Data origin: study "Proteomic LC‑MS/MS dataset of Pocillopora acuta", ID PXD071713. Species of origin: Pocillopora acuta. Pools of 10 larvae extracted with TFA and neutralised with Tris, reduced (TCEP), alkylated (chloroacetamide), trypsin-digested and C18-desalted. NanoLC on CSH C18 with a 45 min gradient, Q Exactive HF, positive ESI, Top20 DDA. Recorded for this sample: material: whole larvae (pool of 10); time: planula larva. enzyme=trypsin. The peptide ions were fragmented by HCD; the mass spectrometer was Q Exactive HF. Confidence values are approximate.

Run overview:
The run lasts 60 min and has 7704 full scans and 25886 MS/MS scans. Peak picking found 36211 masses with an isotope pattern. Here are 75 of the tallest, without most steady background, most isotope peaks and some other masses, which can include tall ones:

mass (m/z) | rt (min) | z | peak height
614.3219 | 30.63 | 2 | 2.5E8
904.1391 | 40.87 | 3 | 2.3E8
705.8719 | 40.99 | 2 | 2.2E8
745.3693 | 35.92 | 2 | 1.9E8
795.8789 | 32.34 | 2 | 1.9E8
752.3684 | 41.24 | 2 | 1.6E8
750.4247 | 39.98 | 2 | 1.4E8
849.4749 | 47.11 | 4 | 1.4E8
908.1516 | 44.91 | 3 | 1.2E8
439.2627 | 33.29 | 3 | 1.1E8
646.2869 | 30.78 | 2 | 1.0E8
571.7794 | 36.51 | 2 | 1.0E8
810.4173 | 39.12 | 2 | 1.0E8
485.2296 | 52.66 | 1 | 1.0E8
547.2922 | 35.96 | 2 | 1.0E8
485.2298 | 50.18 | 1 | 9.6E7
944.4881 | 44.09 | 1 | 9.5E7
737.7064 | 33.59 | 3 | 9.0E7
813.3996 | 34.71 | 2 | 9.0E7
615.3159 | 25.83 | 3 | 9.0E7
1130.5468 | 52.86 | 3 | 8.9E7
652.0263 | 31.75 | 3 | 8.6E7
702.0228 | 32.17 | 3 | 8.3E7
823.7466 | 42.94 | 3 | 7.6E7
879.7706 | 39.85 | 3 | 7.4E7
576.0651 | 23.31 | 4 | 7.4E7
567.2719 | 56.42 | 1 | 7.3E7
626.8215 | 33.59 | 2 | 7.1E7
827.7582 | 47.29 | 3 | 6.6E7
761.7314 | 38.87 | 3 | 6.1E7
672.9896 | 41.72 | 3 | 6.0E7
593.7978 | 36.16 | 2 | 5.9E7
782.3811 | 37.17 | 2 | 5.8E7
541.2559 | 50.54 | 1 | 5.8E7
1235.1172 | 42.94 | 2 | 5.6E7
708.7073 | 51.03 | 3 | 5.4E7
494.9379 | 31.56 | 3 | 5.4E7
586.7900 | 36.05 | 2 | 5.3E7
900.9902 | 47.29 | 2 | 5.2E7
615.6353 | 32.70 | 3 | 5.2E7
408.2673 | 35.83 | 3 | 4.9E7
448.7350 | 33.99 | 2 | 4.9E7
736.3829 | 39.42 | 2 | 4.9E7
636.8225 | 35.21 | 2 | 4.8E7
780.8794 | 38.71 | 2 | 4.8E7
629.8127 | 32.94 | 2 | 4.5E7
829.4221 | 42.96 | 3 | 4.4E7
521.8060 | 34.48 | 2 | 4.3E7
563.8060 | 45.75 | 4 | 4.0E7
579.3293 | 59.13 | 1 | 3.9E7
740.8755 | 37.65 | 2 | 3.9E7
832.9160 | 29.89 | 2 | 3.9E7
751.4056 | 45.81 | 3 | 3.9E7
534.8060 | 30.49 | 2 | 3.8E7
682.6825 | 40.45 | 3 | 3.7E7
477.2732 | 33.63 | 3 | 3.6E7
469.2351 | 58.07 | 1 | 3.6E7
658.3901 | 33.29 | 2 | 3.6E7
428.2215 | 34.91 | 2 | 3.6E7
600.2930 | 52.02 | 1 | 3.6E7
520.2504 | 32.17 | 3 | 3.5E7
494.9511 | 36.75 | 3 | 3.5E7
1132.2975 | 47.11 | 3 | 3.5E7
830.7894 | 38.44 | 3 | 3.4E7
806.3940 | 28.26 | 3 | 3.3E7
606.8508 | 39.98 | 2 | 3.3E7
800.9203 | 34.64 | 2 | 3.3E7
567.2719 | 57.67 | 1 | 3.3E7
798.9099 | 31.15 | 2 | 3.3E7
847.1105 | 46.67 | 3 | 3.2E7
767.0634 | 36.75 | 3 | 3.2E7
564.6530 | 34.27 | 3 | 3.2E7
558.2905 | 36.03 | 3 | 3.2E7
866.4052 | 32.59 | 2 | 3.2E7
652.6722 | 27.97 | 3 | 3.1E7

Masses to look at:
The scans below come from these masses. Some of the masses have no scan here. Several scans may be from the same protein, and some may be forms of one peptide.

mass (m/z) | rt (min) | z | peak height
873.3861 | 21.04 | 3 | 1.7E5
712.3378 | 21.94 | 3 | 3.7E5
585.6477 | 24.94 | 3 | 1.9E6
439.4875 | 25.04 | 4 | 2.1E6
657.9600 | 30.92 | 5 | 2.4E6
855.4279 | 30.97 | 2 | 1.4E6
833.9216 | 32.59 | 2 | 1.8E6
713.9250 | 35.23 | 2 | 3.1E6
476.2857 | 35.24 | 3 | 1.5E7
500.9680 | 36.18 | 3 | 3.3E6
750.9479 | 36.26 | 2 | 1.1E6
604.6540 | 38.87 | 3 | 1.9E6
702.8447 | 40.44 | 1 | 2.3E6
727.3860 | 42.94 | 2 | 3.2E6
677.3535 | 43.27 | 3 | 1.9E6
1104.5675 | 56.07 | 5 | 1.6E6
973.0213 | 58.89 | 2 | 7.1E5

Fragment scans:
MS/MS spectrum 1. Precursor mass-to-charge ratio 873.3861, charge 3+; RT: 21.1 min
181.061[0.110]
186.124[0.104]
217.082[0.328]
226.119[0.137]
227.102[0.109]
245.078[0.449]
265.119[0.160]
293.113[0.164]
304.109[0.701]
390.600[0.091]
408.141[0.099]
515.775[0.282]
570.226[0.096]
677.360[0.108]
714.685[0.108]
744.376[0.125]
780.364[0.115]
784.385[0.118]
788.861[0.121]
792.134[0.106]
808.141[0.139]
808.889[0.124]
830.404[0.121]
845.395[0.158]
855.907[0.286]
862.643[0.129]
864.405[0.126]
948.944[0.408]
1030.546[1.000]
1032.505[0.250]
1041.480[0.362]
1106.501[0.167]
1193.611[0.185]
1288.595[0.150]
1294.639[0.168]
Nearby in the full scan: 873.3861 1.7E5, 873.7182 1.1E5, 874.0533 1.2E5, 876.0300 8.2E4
Ions assigned:
m/z 217.08: a2
m/z 226.12: PQ internal
m/z 245.08: b2
m/z 265.12: TY internal
m/z 293.11: EY internal
m/z 408.14: b3
m/z 515.78: y9 2+
m/z 855.91: y16 2+
m/z 948.94: y18 2+
m/z 1030.55: y9
m/z 1041.48: y20 2+
m/z 1193.61: y10
m/z 1294.64: y11
Leading candidate: DEYEGQGESGASNTYPQQCSALRK
Estimated confidence: 90%
Alternatives: none
Protein: Eukaryotic translation initiation factor 5A (pdam_00014600, A0A3M6UHA6, Pocillopora damicornis)

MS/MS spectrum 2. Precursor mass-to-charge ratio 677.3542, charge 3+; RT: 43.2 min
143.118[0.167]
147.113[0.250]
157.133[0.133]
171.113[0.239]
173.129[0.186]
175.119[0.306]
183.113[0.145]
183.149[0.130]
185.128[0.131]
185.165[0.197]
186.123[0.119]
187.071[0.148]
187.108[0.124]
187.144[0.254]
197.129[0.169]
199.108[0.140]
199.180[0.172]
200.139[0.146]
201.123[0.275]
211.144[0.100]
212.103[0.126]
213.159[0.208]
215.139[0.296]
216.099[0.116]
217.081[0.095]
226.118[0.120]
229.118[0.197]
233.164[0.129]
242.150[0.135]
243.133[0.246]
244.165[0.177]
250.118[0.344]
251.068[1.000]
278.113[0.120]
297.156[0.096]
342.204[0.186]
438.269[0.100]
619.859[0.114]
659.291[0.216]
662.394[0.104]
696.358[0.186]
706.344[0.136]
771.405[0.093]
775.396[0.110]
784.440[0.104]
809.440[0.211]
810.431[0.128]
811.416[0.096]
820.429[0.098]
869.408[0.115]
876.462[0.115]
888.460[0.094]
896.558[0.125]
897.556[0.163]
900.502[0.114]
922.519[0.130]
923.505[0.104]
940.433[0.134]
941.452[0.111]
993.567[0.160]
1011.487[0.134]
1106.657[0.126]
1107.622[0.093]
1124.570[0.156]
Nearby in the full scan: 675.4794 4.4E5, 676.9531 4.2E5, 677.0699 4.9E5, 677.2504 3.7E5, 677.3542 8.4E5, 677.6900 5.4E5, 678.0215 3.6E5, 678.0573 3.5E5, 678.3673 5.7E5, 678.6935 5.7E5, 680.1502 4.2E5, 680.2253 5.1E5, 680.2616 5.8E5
Ions assigned:
m/z 147.11: y1
m/z 200.14: y2-H2O
m/z 201.12: y2-NH3
m/z 250.12: a2
m/z 278.11: b2
m/z 706.34: y6
m/z 811.42: y15-NH3 2+
m/z 869.41: y7
m/z 876.46: y16 2+
m/z 940.43: y8
m/z 1011.49: y9
m/z 1124.57: y10
Leading candidate: NYIEGTKVLAAYMEEVAK with an M+1 precursor
Estimated confidence: 90%
Alternatives: none
Protein: Peptidase M20 dimerisation domain-containing protein (PMEA_00025519, A0AAU9VWQ3, Pocillopora meandrina)

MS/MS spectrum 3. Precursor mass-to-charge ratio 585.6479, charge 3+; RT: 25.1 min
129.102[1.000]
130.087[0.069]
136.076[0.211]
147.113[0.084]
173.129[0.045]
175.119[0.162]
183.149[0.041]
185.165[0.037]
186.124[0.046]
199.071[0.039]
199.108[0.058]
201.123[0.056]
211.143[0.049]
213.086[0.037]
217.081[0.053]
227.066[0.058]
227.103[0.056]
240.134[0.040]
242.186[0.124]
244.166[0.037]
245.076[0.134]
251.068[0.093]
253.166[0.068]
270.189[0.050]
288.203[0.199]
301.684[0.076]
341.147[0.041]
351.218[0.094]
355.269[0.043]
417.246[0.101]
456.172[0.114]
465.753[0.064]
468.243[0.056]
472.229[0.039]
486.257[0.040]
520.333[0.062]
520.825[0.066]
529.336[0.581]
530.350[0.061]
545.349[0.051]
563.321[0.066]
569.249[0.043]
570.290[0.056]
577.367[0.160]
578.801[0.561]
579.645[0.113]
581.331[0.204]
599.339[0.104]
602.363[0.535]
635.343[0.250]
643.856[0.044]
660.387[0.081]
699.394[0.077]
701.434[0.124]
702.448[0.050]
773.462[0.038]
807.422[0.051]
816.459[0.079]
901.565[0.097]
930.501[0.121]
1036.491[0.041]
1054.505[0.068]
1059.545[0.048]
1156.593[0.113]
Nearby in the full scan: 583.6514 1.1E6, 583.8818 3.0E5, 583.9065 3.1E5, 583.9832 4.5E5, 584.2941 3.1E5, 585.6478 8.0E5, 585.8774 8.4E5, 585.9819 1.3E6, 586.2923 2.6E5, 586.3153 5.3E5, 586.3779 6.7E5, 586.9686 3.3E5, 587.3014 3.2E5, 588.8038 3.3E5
Ions assigned:
m/z 175.12: y1
m/z 183.15: LP-CO internal
m/z 186.12: GK internal
m/z 199.11: PE-CO internal
m/z 211.14: LP internal
m/z 217.08: a2
m/z 227.07: b2-H2O
m/z 227.10: PE internal
m/z 242.19: LK internal
m/z 245.08: b2
m/z 288.20: y2
m/z 301.68: y5 2+
m/z 341.15: PEN internal
m/z 351.22: y6 2+
m/z 355.27: LKL internal
m/z 417.25: y3
m/z 456.17: PEND internal
m/z 465.75: y8 2+
m/z 468.24: b4-H2O
m/z 486.26: b4
m/z 570.29: y10-NH3 2+
m/z 578.80: y10 2+
m/z 579.65: precursor-H2O 3+
m/z 581.33: b5-H2O
m/z 599.34: b5
m/z 602.36: y5
m/z 635.34: y11 2+
m/z 699.39: y12 2+
m/z 701.43: y6
m/z 807.42: b7-H2O
m/z 816.46: y7
m/z 930.50: y8
m/z 1036.49: b9-H2O
m/z 1054.51: b9
m/z 1059.55: y9
m/z 1156.59: y10
Leading candidate: EDLKLPENDVGKEIR
Estimated confidence: 99%
Alternatives: none
Protein: Eukaryotic translation initiation factor 5A (pdam_00014600, A0A3M6UHA6, Pocillopora damicornis)

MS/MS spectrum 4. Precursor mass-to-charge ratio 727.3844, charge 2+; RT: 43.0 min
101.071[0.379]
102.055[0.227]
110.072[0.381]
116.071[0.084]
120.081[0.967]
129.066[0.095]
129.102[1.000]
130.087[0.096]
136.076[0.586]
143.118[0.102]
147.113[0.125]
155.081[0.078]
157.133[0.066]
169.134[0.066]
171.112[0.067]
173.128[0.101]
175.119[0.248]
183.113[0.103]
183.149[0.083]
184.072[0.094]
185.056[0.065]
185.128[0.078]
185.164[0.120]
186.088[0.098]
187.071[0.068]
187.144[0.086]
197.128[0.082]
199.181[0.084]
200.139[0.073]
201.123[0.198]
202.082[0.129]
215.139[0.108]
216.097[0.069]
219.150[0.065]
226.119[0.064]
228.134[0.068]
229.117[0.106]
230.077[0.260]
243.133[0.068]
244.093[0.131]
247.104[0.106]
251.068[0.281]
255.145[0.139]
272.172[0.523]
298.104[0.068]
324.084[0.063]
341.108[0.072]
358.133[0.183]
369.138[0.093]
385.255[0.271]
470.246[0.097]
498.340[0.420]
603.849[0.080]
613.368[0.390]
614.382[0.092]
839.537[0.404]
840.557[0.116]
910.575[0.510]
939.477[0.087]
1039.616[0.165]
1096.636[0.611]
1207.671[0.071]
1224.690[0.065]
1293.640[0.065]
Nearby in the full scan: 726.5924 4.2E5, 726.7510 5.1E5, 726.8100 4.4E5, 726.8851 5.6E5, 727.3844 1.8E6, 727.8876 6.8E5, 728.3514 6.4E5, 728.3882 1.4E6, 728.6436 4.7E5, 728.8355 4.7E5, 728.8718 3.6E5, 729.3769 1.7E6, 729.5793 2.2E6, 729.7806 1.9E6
Ions assigned:
m/z 101.07: imm Q
m/z 102.06: imm E
m/z 175.12: y1
m/z 202.08: a2
m/z 230.08: b2
m/z 255.15: y2-NH3
m/z 272.17: y2
m/z 341.11: b3-NH3
m/z 358.13: b3
m/z 385.26: y3
m/z 498.34: y4
m/z 603.85: y11-H2O 2+
m/z 613.37: y5
m/z 839.54: y7
m/z 910.58: y8
m/z 1039.62: y9
m/z 1096.64: y10
m/z 1207.67: y11-NH3
m/z 1224.69: y11
Leading candidate: NDQGEALLDILPR
Estimated confidence: 99%
Alternatives: none
Protein: Uncharacterized protein (pdam_00004047, A0A3M6UC29, Pocillopora damicornis)

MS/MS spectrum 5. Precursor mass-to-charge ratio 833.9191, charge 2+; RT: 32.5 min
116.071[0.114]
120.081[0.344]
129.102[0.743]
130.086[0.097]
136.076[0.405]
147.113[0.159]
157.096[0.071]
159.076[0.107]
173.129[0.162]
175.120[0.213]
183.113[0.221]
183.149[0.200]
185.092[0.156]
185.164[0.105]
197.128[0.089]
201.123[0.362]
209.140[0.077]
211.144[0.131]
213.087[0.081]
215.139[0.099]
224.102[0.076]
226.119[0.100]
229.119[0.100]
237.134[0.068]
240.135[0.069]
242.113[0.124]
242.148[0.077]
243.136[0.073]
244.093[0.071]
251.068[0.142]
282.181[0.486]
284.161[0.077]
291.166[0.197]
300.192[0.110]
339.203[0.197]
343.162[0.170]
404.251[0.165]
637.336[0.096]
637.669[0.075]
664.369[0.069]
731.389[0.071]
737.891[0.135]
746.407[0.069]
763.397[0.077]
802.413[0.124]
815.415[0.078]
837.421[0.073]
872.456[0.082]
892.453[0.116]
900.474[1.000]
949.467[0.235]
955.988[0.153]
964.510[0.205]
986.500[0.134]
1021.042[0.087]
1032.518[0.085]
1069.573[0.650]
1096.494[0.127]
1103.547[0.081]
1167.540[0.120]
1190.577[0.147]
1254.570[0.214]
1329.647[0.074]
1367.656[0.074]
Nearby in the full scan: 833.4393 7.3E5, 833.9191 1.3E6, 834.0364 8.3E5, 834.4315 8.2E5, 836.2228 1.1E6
Ions assigned:
m/z 129.10: y1-H2O
m/z 130.09: y1-NH3
m/z 147.11: y1
m/z 173.13: a2
m/z 183.11: b2-H2O
m/z 201.12: b2
m/z 282.18: b3-H2O
m/z 291.17: y3
m/z 300.19: b3
m/z 404.25: y4
m/z 763.40: y7
m/z 892.45: y8
m/z 949.47: y9
m/z 1096.49: y10
m/z 1103.55: y11-CH4SO
m/z 1167.54: y11
m/z 1190.58: y12-CH4SO
m/z 1254.57: y12
m/z 1367.66: y13
Leading candidate: VTVLSAM(ox)GEEMVIGSK
Estimated confidence: 99%
Alternatives: none
Protein: Eukaryotic translation initiation factor 5A (pdam_00014600, A0A3M6UHA6, Pocillopora damicornis)

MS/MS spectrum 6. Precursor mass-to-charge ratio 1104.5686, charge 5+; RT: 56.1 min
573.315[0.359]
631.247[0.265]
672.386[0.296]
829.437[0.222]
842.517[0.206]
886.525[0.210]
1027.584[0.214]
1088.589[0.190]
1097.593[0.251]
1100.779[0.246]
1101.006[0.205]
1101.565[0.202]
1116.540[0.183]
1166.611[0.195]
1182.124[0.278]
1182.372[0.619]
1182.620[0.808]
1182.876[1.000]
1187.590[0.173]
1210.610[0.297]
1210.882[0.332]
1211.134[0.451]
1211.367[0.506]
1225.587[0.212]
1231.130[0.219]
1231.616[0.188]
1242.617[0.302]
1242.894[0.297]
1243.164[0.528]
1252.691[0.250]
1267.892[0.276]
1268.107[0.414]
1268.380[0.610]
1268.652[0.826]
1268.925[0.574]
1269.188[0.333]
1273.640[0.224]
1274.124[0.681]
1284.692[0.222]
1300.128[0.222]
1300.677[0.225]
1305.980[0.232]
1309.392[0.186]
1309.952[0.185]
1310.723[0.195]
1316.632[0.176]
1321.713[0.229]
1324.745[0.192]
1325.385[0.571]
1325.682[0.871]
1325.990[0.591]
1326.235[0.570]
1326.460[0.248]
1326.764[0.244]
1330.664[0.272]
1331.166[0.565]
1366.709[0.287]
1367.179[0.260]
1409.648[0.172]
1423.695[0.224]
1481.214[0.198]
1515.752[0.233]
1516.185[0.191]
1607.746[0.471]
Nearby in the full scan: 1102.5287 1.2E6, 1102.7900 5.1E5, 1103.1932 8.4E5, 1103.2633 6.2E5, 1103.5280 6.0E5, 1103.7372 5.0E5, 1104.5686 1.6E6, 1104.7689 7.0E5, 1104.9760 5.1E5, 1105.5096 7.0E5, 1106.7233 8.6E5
Ions assigned: none made
Leading candidate: no reliable match

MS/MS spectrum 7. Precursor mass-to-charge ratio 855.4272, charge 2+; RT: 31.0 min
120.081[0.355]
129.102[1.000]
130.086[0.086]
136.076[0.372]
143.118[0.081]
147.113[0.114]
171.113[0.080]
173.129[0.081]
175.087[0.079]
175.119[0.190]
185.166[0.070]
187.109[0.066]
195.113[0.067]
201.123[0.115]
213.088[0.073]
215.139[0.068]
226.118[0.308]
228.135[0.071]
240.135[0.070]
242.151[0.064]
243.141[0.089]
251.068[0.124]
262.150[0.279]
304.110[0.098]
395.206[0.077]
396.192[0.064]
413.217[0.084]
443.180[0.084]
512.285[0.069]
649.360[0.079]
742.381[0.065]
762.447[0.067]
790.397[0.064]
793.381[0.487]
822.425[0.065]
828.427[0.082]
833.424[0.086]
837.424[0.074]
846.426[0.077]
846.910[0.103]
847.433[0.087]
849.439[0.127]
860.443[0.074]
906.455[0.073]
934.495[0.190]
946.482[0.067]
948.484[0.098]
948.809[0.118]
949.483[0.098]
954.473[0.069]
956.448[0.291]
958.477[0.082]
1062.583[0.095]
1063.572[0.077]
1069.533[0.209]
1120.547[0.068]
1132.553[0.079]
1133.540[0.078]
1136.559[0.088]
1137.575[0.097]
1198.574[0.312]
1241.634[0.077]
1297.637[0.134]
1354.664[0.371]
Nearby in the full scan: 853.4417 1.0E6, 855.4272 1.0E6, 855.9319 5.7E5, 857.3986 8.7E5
Ions assigned:
m/z 136.08: imm Y
m/z 175.12: y1
m/z 262.15: y2
m/z 395.21: b4-H2O
m/z 396.19: b4-NH3
m/z 413.22: b4
m/z 512.29: b5
m/z 790.40: y14-NH3 2+
m/z 793.38: y7
m/z 846.43: precursor-H2O 2+
m/z 846.91: precursor-NH3 2+
m/z 956.45: y8
m/z 1069.53: y9
m/z 1198.57: y10
m/z 1297.64: y11
m/z 1354.66: y12
Leading candidate: (ac)-ANKGVELYPVGYDSR
Estimated confidence: 98%
Alternatives: none
Protein: Transporter (pdam_00002746, A0A3M6TSY9, Pocillopora damicornis)

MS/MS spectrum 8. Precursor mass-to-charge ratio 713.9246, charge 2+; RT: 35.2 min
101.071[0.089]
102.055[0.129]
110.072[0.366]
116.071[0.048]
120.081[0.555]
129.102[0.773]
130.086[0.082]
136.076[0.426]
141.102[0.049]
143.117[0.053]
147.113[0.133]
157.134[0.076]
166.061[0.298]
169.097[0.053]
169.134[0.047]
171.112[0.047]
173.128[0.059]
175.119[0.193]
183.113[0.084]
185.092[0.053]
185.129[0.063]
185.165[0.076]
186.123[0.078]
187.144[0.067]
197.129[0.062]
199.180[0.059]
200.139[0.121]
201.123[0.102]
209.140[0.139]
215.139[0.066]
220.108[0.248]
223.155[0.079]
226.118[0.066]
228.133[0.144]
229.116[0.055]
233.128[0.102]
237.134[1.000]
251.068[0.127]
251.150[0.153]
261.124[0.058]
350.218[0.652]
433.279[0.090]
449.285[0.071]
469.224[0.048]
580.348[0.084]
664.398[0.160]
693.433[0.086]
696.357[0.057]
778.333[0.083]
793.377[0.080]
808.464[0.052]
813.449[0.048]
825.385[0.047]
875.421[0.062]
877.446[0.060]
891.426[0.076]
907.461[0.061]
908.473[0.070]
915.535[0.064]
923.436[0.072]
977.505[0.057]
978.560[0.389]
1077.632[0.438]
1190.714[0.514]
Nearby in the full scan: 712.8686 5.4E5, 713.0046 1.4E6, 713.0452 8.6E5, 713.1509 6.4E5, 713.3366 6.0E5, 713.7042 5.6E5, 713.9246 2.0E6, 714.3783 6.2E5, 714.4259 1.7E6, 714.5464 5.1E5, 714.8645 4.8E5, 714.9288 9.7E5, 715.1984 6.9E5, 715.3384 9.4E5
Ions assigned:
m/z 110.07: imm H
m/z 120.08: imm F
m/z 129.10: y1-H2O
m/z 130.09: y1-NH3
m/z 143.12: GL-CO internal
m/z 147.11: y1
m/z 171.11: GL internal
m/z 186.12: GK internal
m/z 209.14: a2
m/z 223.16: HL-CO internal
m/z 237.13: b2
m/z 251.15: HL internal
m/z 350.22: b3
m/z 433.28: y4
m/z 449.29: b4
m/z 580.35: y5
m/z 664.40: y12 2+
m/z 693.43: y6
m/z 808.46: y7
m/z 978.56: y9
m/z 1077.63: y10
m/z 1190.71: y11
Leading candidate: VHLVGLDIFTGKK
Estimated confidence: 99%
Alternatives: none
Protein: Eukaryotic translation initiation factor 5A (pdam_00014600, A0A3M6UHA6, Pocillopora damicornis)

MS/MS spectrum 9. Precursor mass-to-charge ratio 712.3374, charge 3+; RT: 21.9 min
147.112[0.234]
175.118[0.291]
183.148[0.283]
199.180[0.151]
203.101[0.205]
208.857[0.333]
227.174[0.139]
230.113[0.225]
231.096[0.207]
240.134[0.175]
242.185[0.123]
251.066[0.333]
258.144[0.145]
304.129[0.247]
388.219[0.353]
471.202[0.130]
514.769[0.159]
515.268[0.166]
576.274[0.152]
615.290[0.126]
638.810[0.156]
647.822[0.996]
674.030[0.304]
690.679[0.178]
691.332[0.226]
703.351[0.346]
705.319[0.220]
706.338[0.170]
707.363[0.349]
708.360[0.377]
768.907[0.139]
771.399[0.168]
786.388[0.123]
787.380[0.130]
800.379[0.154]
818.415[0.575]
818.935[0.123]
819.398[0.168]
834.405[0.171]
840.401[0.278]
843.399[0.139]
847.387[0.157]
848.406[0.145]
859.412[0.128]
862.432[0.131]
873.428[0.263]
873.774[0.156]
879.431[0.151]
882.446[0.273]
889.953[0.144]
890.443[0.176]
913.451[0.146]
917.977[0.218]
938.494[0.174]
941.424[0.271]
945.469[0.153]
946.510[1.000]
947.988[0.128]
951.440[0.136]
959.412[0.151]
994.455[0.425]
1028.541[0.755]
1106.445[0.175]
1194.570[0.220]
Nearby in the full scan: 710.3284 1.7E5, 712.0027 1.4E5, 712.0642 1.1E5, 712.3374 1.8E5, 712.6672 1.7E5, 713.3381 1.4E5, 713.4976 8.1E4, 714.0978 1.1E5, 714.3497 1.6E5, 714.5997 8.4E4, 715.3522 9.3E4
Ions assigned:
m/z 147.11: y1
m/z 258.14: y2-H2O
m/z 471.20: b8-H2O 2+
m/z 514.77: y8 2+
m/z 515.27: y8 2+ M+1
m/z 576.27: y4
m/z 638.81: y10 2+
m/z 705.32: y5
m/z 706.34: precursor-NH3 3+
m/z 800.38: y6-H2O
m/z 818.42: y6
m/z 848.41: b14 2+
m/z 941.42: b8-H2O
m/z 959.41: b8
m/z 994.46: b16 2+
m/z 1028.54: y8
m/z 1106.45: b9
Leading candidate: FNTHETQTM(ox)PIIEHYEK with an M+1 precursor
Estimated confidence: 98%
Alternatives: none
Protein: UMP-CMP kinase (PMEA_00006517, A0AAU9WK31, Pocillopora meandrina)

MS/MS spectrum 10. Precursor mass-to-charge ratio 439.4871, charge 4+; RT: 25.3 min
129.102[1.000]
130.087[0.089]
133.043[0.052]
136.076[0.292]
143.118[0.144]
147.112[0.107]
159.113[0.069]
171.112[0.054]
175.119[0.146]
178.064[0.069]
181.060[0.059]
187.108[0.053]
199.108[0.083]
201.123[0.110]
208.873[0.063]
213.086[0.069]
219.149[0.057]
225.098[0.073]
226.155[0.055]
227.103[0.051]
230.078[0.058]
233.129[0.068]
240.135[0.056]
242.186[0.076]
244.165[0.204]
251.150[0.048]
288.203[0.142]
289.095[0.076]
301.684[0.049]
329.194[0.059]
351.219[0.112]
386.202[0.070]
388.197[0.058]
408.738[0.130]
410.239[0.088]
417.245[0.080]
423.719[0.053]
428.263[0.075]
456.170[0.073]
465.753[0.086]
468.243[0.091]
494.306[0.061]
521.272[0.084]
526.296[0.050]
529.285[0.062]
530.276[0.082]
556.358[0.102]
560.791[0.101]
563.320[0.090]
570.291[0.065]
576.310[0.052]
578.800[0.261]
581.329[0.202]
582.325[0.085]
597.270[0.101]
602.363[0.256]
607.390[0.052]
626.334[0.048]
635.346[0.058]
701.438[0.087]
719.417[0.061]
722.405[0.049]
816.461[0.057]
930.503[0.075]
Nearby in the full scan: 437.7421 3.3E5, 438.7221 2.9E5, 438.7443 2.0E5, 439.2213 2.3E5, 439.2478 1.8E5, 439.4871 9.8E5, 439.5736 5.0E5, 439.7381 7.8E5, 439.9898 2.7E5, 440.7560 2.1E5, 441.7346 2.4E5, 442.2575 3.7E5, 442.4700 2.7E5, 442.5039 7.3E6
Same neutral mass as scan 3, in a different charge state and at about the same time. Recurring here: scan 3's y5 2+, y6, y6 2+, y7, y8, y8 2+, y10 2+ and y11 2+.
Ions assigned:
m/z 175.12: y1
m/z 288.20: y2
m/z 301.68: y5 2+
m/z 351.22: y6 2+
m/z 386.20: y10 3+
m/z 408.74: y7 2+
m/z 417.25: y3
m/z 456.17: PEND internal
m/z 465.75: y8 2+
m/z 468.24: b4-H2O
m/z 521.27: y9-H2O 2+
m/z 530.28: y9 2+
m/z 570.29: y10-NH3 2+
m/z 578.80: y10 2+
m/z 581.33: b5-H2O
m/z 602.36: y5
m/z 626.33: y11-H2O 2+
m/z 635.35: y11 2+
m/z 701.44: y6
m/z 816.46: y7
m/z 930.50: y8
Leading candidate: EDLKLPENDVGKEIR
Estimated confidence: 99%
Alternatives: none
Protein: Eukaryotic translation initiation factor 5A (pdam_00014600, A0A3M6UHA6, Pocillopora damicornis)

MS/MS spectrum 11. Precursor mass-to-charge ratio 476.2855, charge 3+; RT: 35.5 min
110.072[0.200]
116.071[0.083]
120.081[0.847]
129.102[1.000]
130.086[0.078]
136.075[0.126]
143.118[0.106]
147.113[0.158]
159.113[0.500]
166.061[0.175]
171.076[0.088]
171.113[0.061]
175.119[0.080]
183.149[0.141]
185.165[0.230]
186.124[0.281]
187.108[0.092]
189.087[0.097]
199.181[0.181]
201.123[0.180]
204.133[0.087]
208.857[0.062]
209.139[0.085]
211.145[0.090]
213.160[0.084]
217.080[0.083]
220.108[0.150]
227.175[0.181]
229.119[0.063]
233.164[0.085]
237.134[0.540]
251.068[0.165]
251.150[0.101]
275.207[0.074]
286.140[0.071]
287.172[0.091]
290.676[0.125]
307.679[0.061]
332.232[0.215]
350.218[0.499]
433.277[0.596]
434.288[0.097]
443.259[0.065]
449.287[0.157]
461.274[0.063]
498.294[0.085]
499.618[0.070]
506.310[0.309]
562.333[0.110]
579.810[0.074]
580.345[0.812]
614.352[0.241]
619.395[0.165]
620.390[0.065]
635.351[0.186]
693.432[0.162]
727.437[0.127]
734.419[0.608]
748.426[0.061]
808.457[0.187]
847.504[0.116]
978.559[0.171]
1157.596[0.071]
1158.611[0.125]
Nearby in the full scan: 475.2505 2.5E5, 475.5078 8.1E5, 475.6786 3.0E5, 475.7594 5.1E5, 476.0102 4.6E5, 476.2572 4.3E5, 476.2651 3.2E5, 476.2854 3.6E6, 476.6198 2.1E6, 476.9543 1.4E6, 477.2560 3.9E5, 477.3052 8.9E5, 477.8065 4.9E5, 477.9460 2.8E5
The same neutral mass as scan 8, at another charge and at about the same time. The peaks in common include that scan's b3, b4, y1, y4, y5, y6, y7 and y9.
Ions assigned:
m/z 110.07: imm H
m/z 120.08: imm F
m/z 129.10: y1-H2O
m/z 130.09: y1-NH3
m/z 143.12: GL-CO internal
m/z 147.11: y1
m/z 171.11: GL internal
m/z 185.17: LV-CO internal
m/z 186.12: GK internal
m/z 201.12: LD-CO internal
m/z 209.14: a2
m/z 213.16: LV internal
m/z 229.12: LD internal
m/z 237.13: b2
m/z 251.15: HL internal
m/z 275.21: y2
m/z 286.14: GLD internal
m/z 287.17: TGK internal
m/z 290.68: y5 2+
m/z 332.23: y3
m/z 350.22: b3
m/z 433.28: y4
m/z 443.26: y12 3+
m/z 449.29: b4
m/z 461.27: y8 2+
m/z 506.31: b5
m/z 562.33: y5-H2O
m/z 580.35: y5
m/z 619.40: b6
m/z 693.43: y6
m/z 734.42: b7
m/z 808.46: y7
m/z 847.50: b8
m/z 978.56: y9
Leading candidate: VHLVGLDIFTGKK
Estimated confidence: 99%
Alternatives: none
Protein: Eukaryotic translation initiation factor 5A (pdam_00014600, A0A3M6UHA6, Pocillopora damicornis)

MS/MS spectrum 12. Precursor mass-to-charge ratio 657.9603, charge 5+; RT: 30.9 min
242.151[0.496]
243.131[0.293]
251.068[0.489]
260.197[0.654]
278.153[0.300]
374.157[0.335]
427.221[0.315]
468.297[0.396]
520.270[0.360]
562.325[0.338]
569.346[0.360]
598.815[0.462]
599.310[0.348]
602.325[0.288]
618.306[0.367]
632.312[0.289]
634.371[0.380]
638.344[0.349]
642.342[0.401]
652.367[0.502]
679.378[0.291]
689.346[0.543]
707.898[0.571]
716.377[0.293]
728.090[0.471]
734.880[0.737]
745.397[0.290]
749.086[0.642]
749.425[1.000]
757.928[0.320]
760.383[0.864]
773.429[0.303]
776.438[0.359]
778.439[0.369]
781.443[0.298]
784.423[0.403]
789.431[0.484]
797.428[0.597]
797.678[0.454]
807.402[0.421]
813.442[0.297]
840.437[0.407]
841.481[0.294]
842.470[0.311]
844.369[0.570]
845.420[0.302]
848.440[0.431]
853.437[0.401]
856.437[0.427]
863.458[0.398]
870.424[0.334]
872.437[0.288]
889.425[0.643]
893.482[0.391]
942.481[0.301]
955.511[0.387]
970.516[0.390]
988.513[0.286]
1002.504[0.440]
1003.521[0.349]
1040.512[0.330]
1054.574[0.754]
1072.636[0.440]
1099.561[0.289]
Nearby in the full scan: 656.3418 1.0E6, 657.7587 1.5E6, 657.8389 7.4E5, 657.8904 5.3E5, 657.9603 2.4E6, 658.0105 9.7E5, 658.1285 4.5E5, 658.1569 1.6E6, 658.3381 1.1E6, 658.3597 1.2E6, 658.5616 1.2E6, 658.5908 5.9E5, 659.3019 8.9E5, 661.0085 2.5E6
Ions assigned:
m/z 427.22: y7 2+
m/z 468.30: y4
m/z 569.35: y5
m/z 598.82: y10 2+
m/z 716.38: y6
m/z 749.09: y19 3+
m/z 749.43: y19 3+ M+1
m/z 778.44: b21 3+
m/z 789.43: y7-CH4SO
m/z 853.44: y7
m/z 863.46: y23 3+
m/z 1040.51: b10
m/z 1099.56: y9
Leading candidate: VPSLHYGTNAPLLHVRPHVPFVHM(ox)TPPVR with an M+1 precursor
Estimated confidence: 90%
Alternatives: none
Protein: Uncharacterized protein (pdam_00011477, A0A3M6TUV1, Pocillopora damicornis)

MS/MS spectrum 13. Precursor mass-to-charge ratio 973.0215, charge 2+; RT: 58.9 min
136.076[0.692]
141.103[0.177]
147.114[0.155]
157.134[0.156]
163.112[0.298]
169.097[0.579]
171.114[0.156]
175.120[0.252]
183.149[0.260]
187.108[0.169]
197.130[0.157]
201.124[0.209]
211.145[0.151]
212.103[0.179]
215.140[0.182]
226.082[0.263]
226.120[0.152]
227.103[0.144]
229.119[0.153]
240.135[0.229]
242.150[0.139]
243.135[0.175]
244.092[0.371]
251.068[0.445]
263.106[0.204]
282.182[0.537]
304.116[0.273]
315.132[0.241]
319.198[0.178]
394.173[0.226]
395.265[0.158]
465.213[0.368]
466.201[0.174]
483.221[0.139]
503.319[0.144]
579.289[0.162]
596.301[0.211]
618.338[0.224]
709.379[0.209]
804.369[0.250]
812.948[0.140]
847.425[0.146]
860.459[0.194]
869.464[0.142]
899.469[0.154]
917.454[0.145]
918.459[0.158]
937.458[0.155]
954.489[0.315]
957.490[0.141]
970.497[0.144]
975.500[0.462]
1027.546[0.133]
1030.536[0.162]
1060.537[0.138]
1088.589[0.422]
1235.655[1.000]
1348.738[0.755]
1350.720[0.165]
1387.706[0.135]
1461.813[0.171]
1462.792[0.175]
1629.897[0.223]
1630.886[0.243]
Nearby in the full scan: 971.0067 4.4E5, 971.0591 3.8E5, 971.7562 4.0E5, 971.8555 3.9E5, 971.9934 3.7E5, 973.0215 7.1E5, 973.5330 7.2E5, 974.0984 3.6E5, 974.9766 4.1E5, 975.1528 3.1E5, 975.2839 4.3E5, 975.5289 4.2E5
Ions assigned: none made
Leading candidate: unidentified

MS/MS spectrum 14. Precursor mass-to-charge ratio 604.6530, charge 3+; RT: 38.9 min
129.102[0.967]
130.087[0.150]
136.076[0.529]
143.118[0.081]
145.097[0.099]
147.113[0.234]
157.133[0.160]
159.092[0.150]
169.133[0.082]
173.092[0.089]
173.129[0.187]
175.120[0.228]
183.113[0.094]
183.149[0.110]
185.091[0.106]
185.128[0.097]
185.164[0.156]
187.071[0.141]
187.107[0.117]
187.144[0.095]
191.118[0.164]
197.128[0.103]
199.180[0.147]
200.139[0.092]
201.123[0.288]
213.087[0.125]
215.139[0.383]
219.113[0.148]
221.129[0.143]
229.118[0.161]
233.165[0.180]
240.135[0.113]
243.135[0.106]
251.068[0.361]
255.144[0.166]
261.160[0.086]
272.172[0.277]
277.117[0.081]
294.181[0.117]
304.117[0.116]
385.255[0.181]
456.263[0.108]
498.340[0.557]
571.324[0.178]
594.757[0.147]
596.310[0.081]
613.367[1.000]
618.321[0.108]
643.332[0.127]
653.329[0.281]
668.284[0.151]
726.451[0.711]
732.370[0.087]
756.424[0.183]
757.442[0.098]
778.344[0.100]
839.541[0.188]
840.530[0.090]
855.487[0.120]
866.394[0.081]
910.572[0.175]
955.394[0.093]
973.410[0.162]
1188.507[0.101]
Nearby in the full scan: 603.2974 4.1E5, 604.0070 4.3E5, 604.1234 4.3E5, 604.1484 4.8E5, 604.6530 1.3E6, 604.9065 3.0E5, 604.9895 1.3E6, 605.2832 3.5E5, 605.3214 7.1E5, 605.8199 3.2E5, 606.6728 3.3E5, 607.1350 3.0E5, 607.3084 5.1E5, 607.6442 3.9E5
Compared with scan 4, this peptide measures about 358.18 Da heavier. Shared peaks include that scan's y1, y2, y3, y4, y5, y7 and y8.
Ions assigned:
m/z 175.12: y1
m/z 213.09: b2-H2O
m/z 255.14: y2-NH3
m/z 272.17: y2
m/z 385.26: y3
m/z 498.34: y4
m/z 613.37: y5
m/z 726.45: y6
m/z 839.54: y7
m/z 910.57: y8
Leading candidate: ETKNDQGEALLDILPR
Estimated confidence: 99%
Alternatives: none
Protein: Uncharacterized protein (pdam_00004047, A0A3M6UC29, Pocillopora damicornis)

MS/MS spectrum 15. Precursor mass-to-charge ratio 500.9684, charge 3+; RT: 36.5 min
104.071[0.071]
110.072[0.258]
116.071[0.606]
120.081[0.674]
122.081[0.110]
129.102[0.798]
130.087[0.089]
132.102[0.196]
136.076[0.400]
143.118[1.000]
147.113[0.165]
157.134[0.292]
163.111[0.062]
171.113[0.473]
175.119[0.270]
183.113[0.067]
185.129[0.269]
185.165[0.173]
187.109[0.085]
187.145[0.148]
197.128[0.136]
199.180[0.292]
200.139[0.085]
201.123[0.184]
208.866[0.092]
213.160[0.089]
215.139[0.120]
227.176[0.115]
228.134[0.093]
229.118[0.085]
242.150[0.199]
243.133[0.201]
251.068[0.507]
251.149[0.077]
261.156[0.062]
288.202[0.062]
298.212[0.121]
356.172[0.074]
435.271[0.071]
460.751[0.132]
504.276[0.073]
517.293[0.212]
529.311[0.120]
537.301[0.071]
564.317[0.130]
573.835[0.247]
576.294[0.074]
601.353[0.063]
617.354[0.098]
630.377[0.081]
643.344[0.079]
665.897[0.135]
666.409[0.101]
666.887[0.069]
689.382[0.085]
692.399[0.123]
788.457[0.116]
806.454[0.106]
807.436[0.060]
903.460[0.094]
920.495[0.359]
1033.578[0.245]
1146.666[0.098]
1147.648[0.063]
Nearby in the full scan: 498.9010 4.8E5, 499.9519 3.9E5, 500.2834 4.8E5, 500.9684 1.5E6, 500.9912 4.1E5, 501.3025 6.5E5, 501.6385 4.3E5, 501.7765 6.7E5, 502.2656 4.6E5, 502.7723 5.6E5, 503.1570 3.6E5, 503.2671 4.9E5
Ions assigned:
m/z 120.08: imm F
m/z 143.12: a2
m/z 171.11: b2
m/z 175.12: y1
m/z 242.15: b3
m/z 288.20: y2
m/z 298.21: IAI internal
m/z 435.27: y3
m/z 460.75: y7 2+
m/z 517.29: y8 2+
m/z 564.32: y4
m/z 573.84: y9 2+
m/z 630.38: y10 2+
m/z 665.90: y11 2+
m/z 806.45: y6
m/z 903.46: y7-NH3
m/z 920.50: y7
m/z 1033.58: y8
m/z 1146.67: y9
Leading candidate: GIAIIINNKEFLR
Estimated confidence: 99%
Alternatives: none
Protein: Uncharacterized protein (pdam_00004047, A0A3M6UC29, Pocillopora damicornis)

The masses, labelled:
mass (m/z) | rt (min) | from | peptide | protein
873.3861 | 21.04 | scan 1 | DEYEGQGESGASNTYPQQCSALRK | Eukaryotic translation initiation factor 5A (A0A3M6UHA6)
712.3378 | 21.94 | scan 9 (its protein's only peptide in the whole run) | FNTHETQTM(ox)PIIEHYEK with an M+1 precursor | UMP-CMP kinase (A0AAU9WK31) (rests on one peptide)
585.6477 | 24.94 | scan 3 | EDLKLPENDVGKEIR | Eukaryotic translation initiation factor 5A (A0A3M6UHA6)
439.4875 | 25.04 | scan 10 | EDLKLPENDVGKEIR | Eukaryotic translation initiation factor 5A (A0A3M6UHA6)
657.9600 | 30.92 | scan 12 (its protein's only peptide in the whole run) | VPSLHYGTNAPLLHVRPHVPFVHM(ox)TPPVR with an M+1 precursor | Uncharacterized protein (A0A3M6TUV1) (rests on one peptide)
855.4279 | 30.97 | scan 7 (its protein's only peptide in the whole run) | (ac)-ANKGVELYPVGYDSR | Transporter (A0A3M6TSY9) (rests on one peptide)
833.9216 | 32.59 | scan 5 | VTVLSAM(ox)GEEMVIGSK | Eukaryotic translation initiation factor 5A (A0A3M6UHA6)
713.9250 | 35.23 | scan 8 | VHLVGLDIFTGKK | Eukaryotic translation initiation factor 5A (A0A3M6UHA6)
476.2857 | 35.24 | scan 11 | VHLVGLDIFTGKK | Eukaryotic translation initiation factor 5A (A0A3M6UHA6)
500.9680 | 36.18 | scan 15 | GIAIIINNKEFLR | Uncharacterized protein (A0A3M6UC29)
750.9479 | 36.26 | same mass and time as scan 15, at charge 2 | GIAIIINNKEFLR | Uncharacterized protein (A0A3M6UC29)
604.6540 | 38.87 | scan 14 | ETKNDQGEALLDILPR | Uncharacterized protein (A0A3M6UC29)
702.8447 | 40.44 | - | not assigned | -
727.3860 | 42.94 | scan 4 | NDQGEALLDILPR | Uncharacterized protein (A0A3M6UC29)
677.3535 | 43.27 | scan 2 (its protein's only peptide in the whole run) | NYIEGTKVLAAYMEEVAK with an M+1 precursor | Peptidase M20 dimerisation domain-containing protein (A0AAU9VWQ3) (rests on one peptide)
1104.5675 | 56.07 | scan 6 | not assigned | -
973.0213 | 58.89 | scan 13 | not assigned | -

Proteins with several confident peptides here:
- Scans 1, 3, 5, 8, 10 and 11: 4 peptides of Eukaryotic translation initiation factor 5A (pdam_00014600, A0A3M6UHA6, Pocillopora damicornis). These scans cover residues 4-27, 56-68, 111-125 and 136-151 of its 157 residues.
- Scans 4, 14 and 15: 3 peptides of Uncharacterized protein (pdam_00004047, A0A3M6UC29, Pocillopora damicornis). These scans cover residues 47-62 and 428-440 of its 663 residues.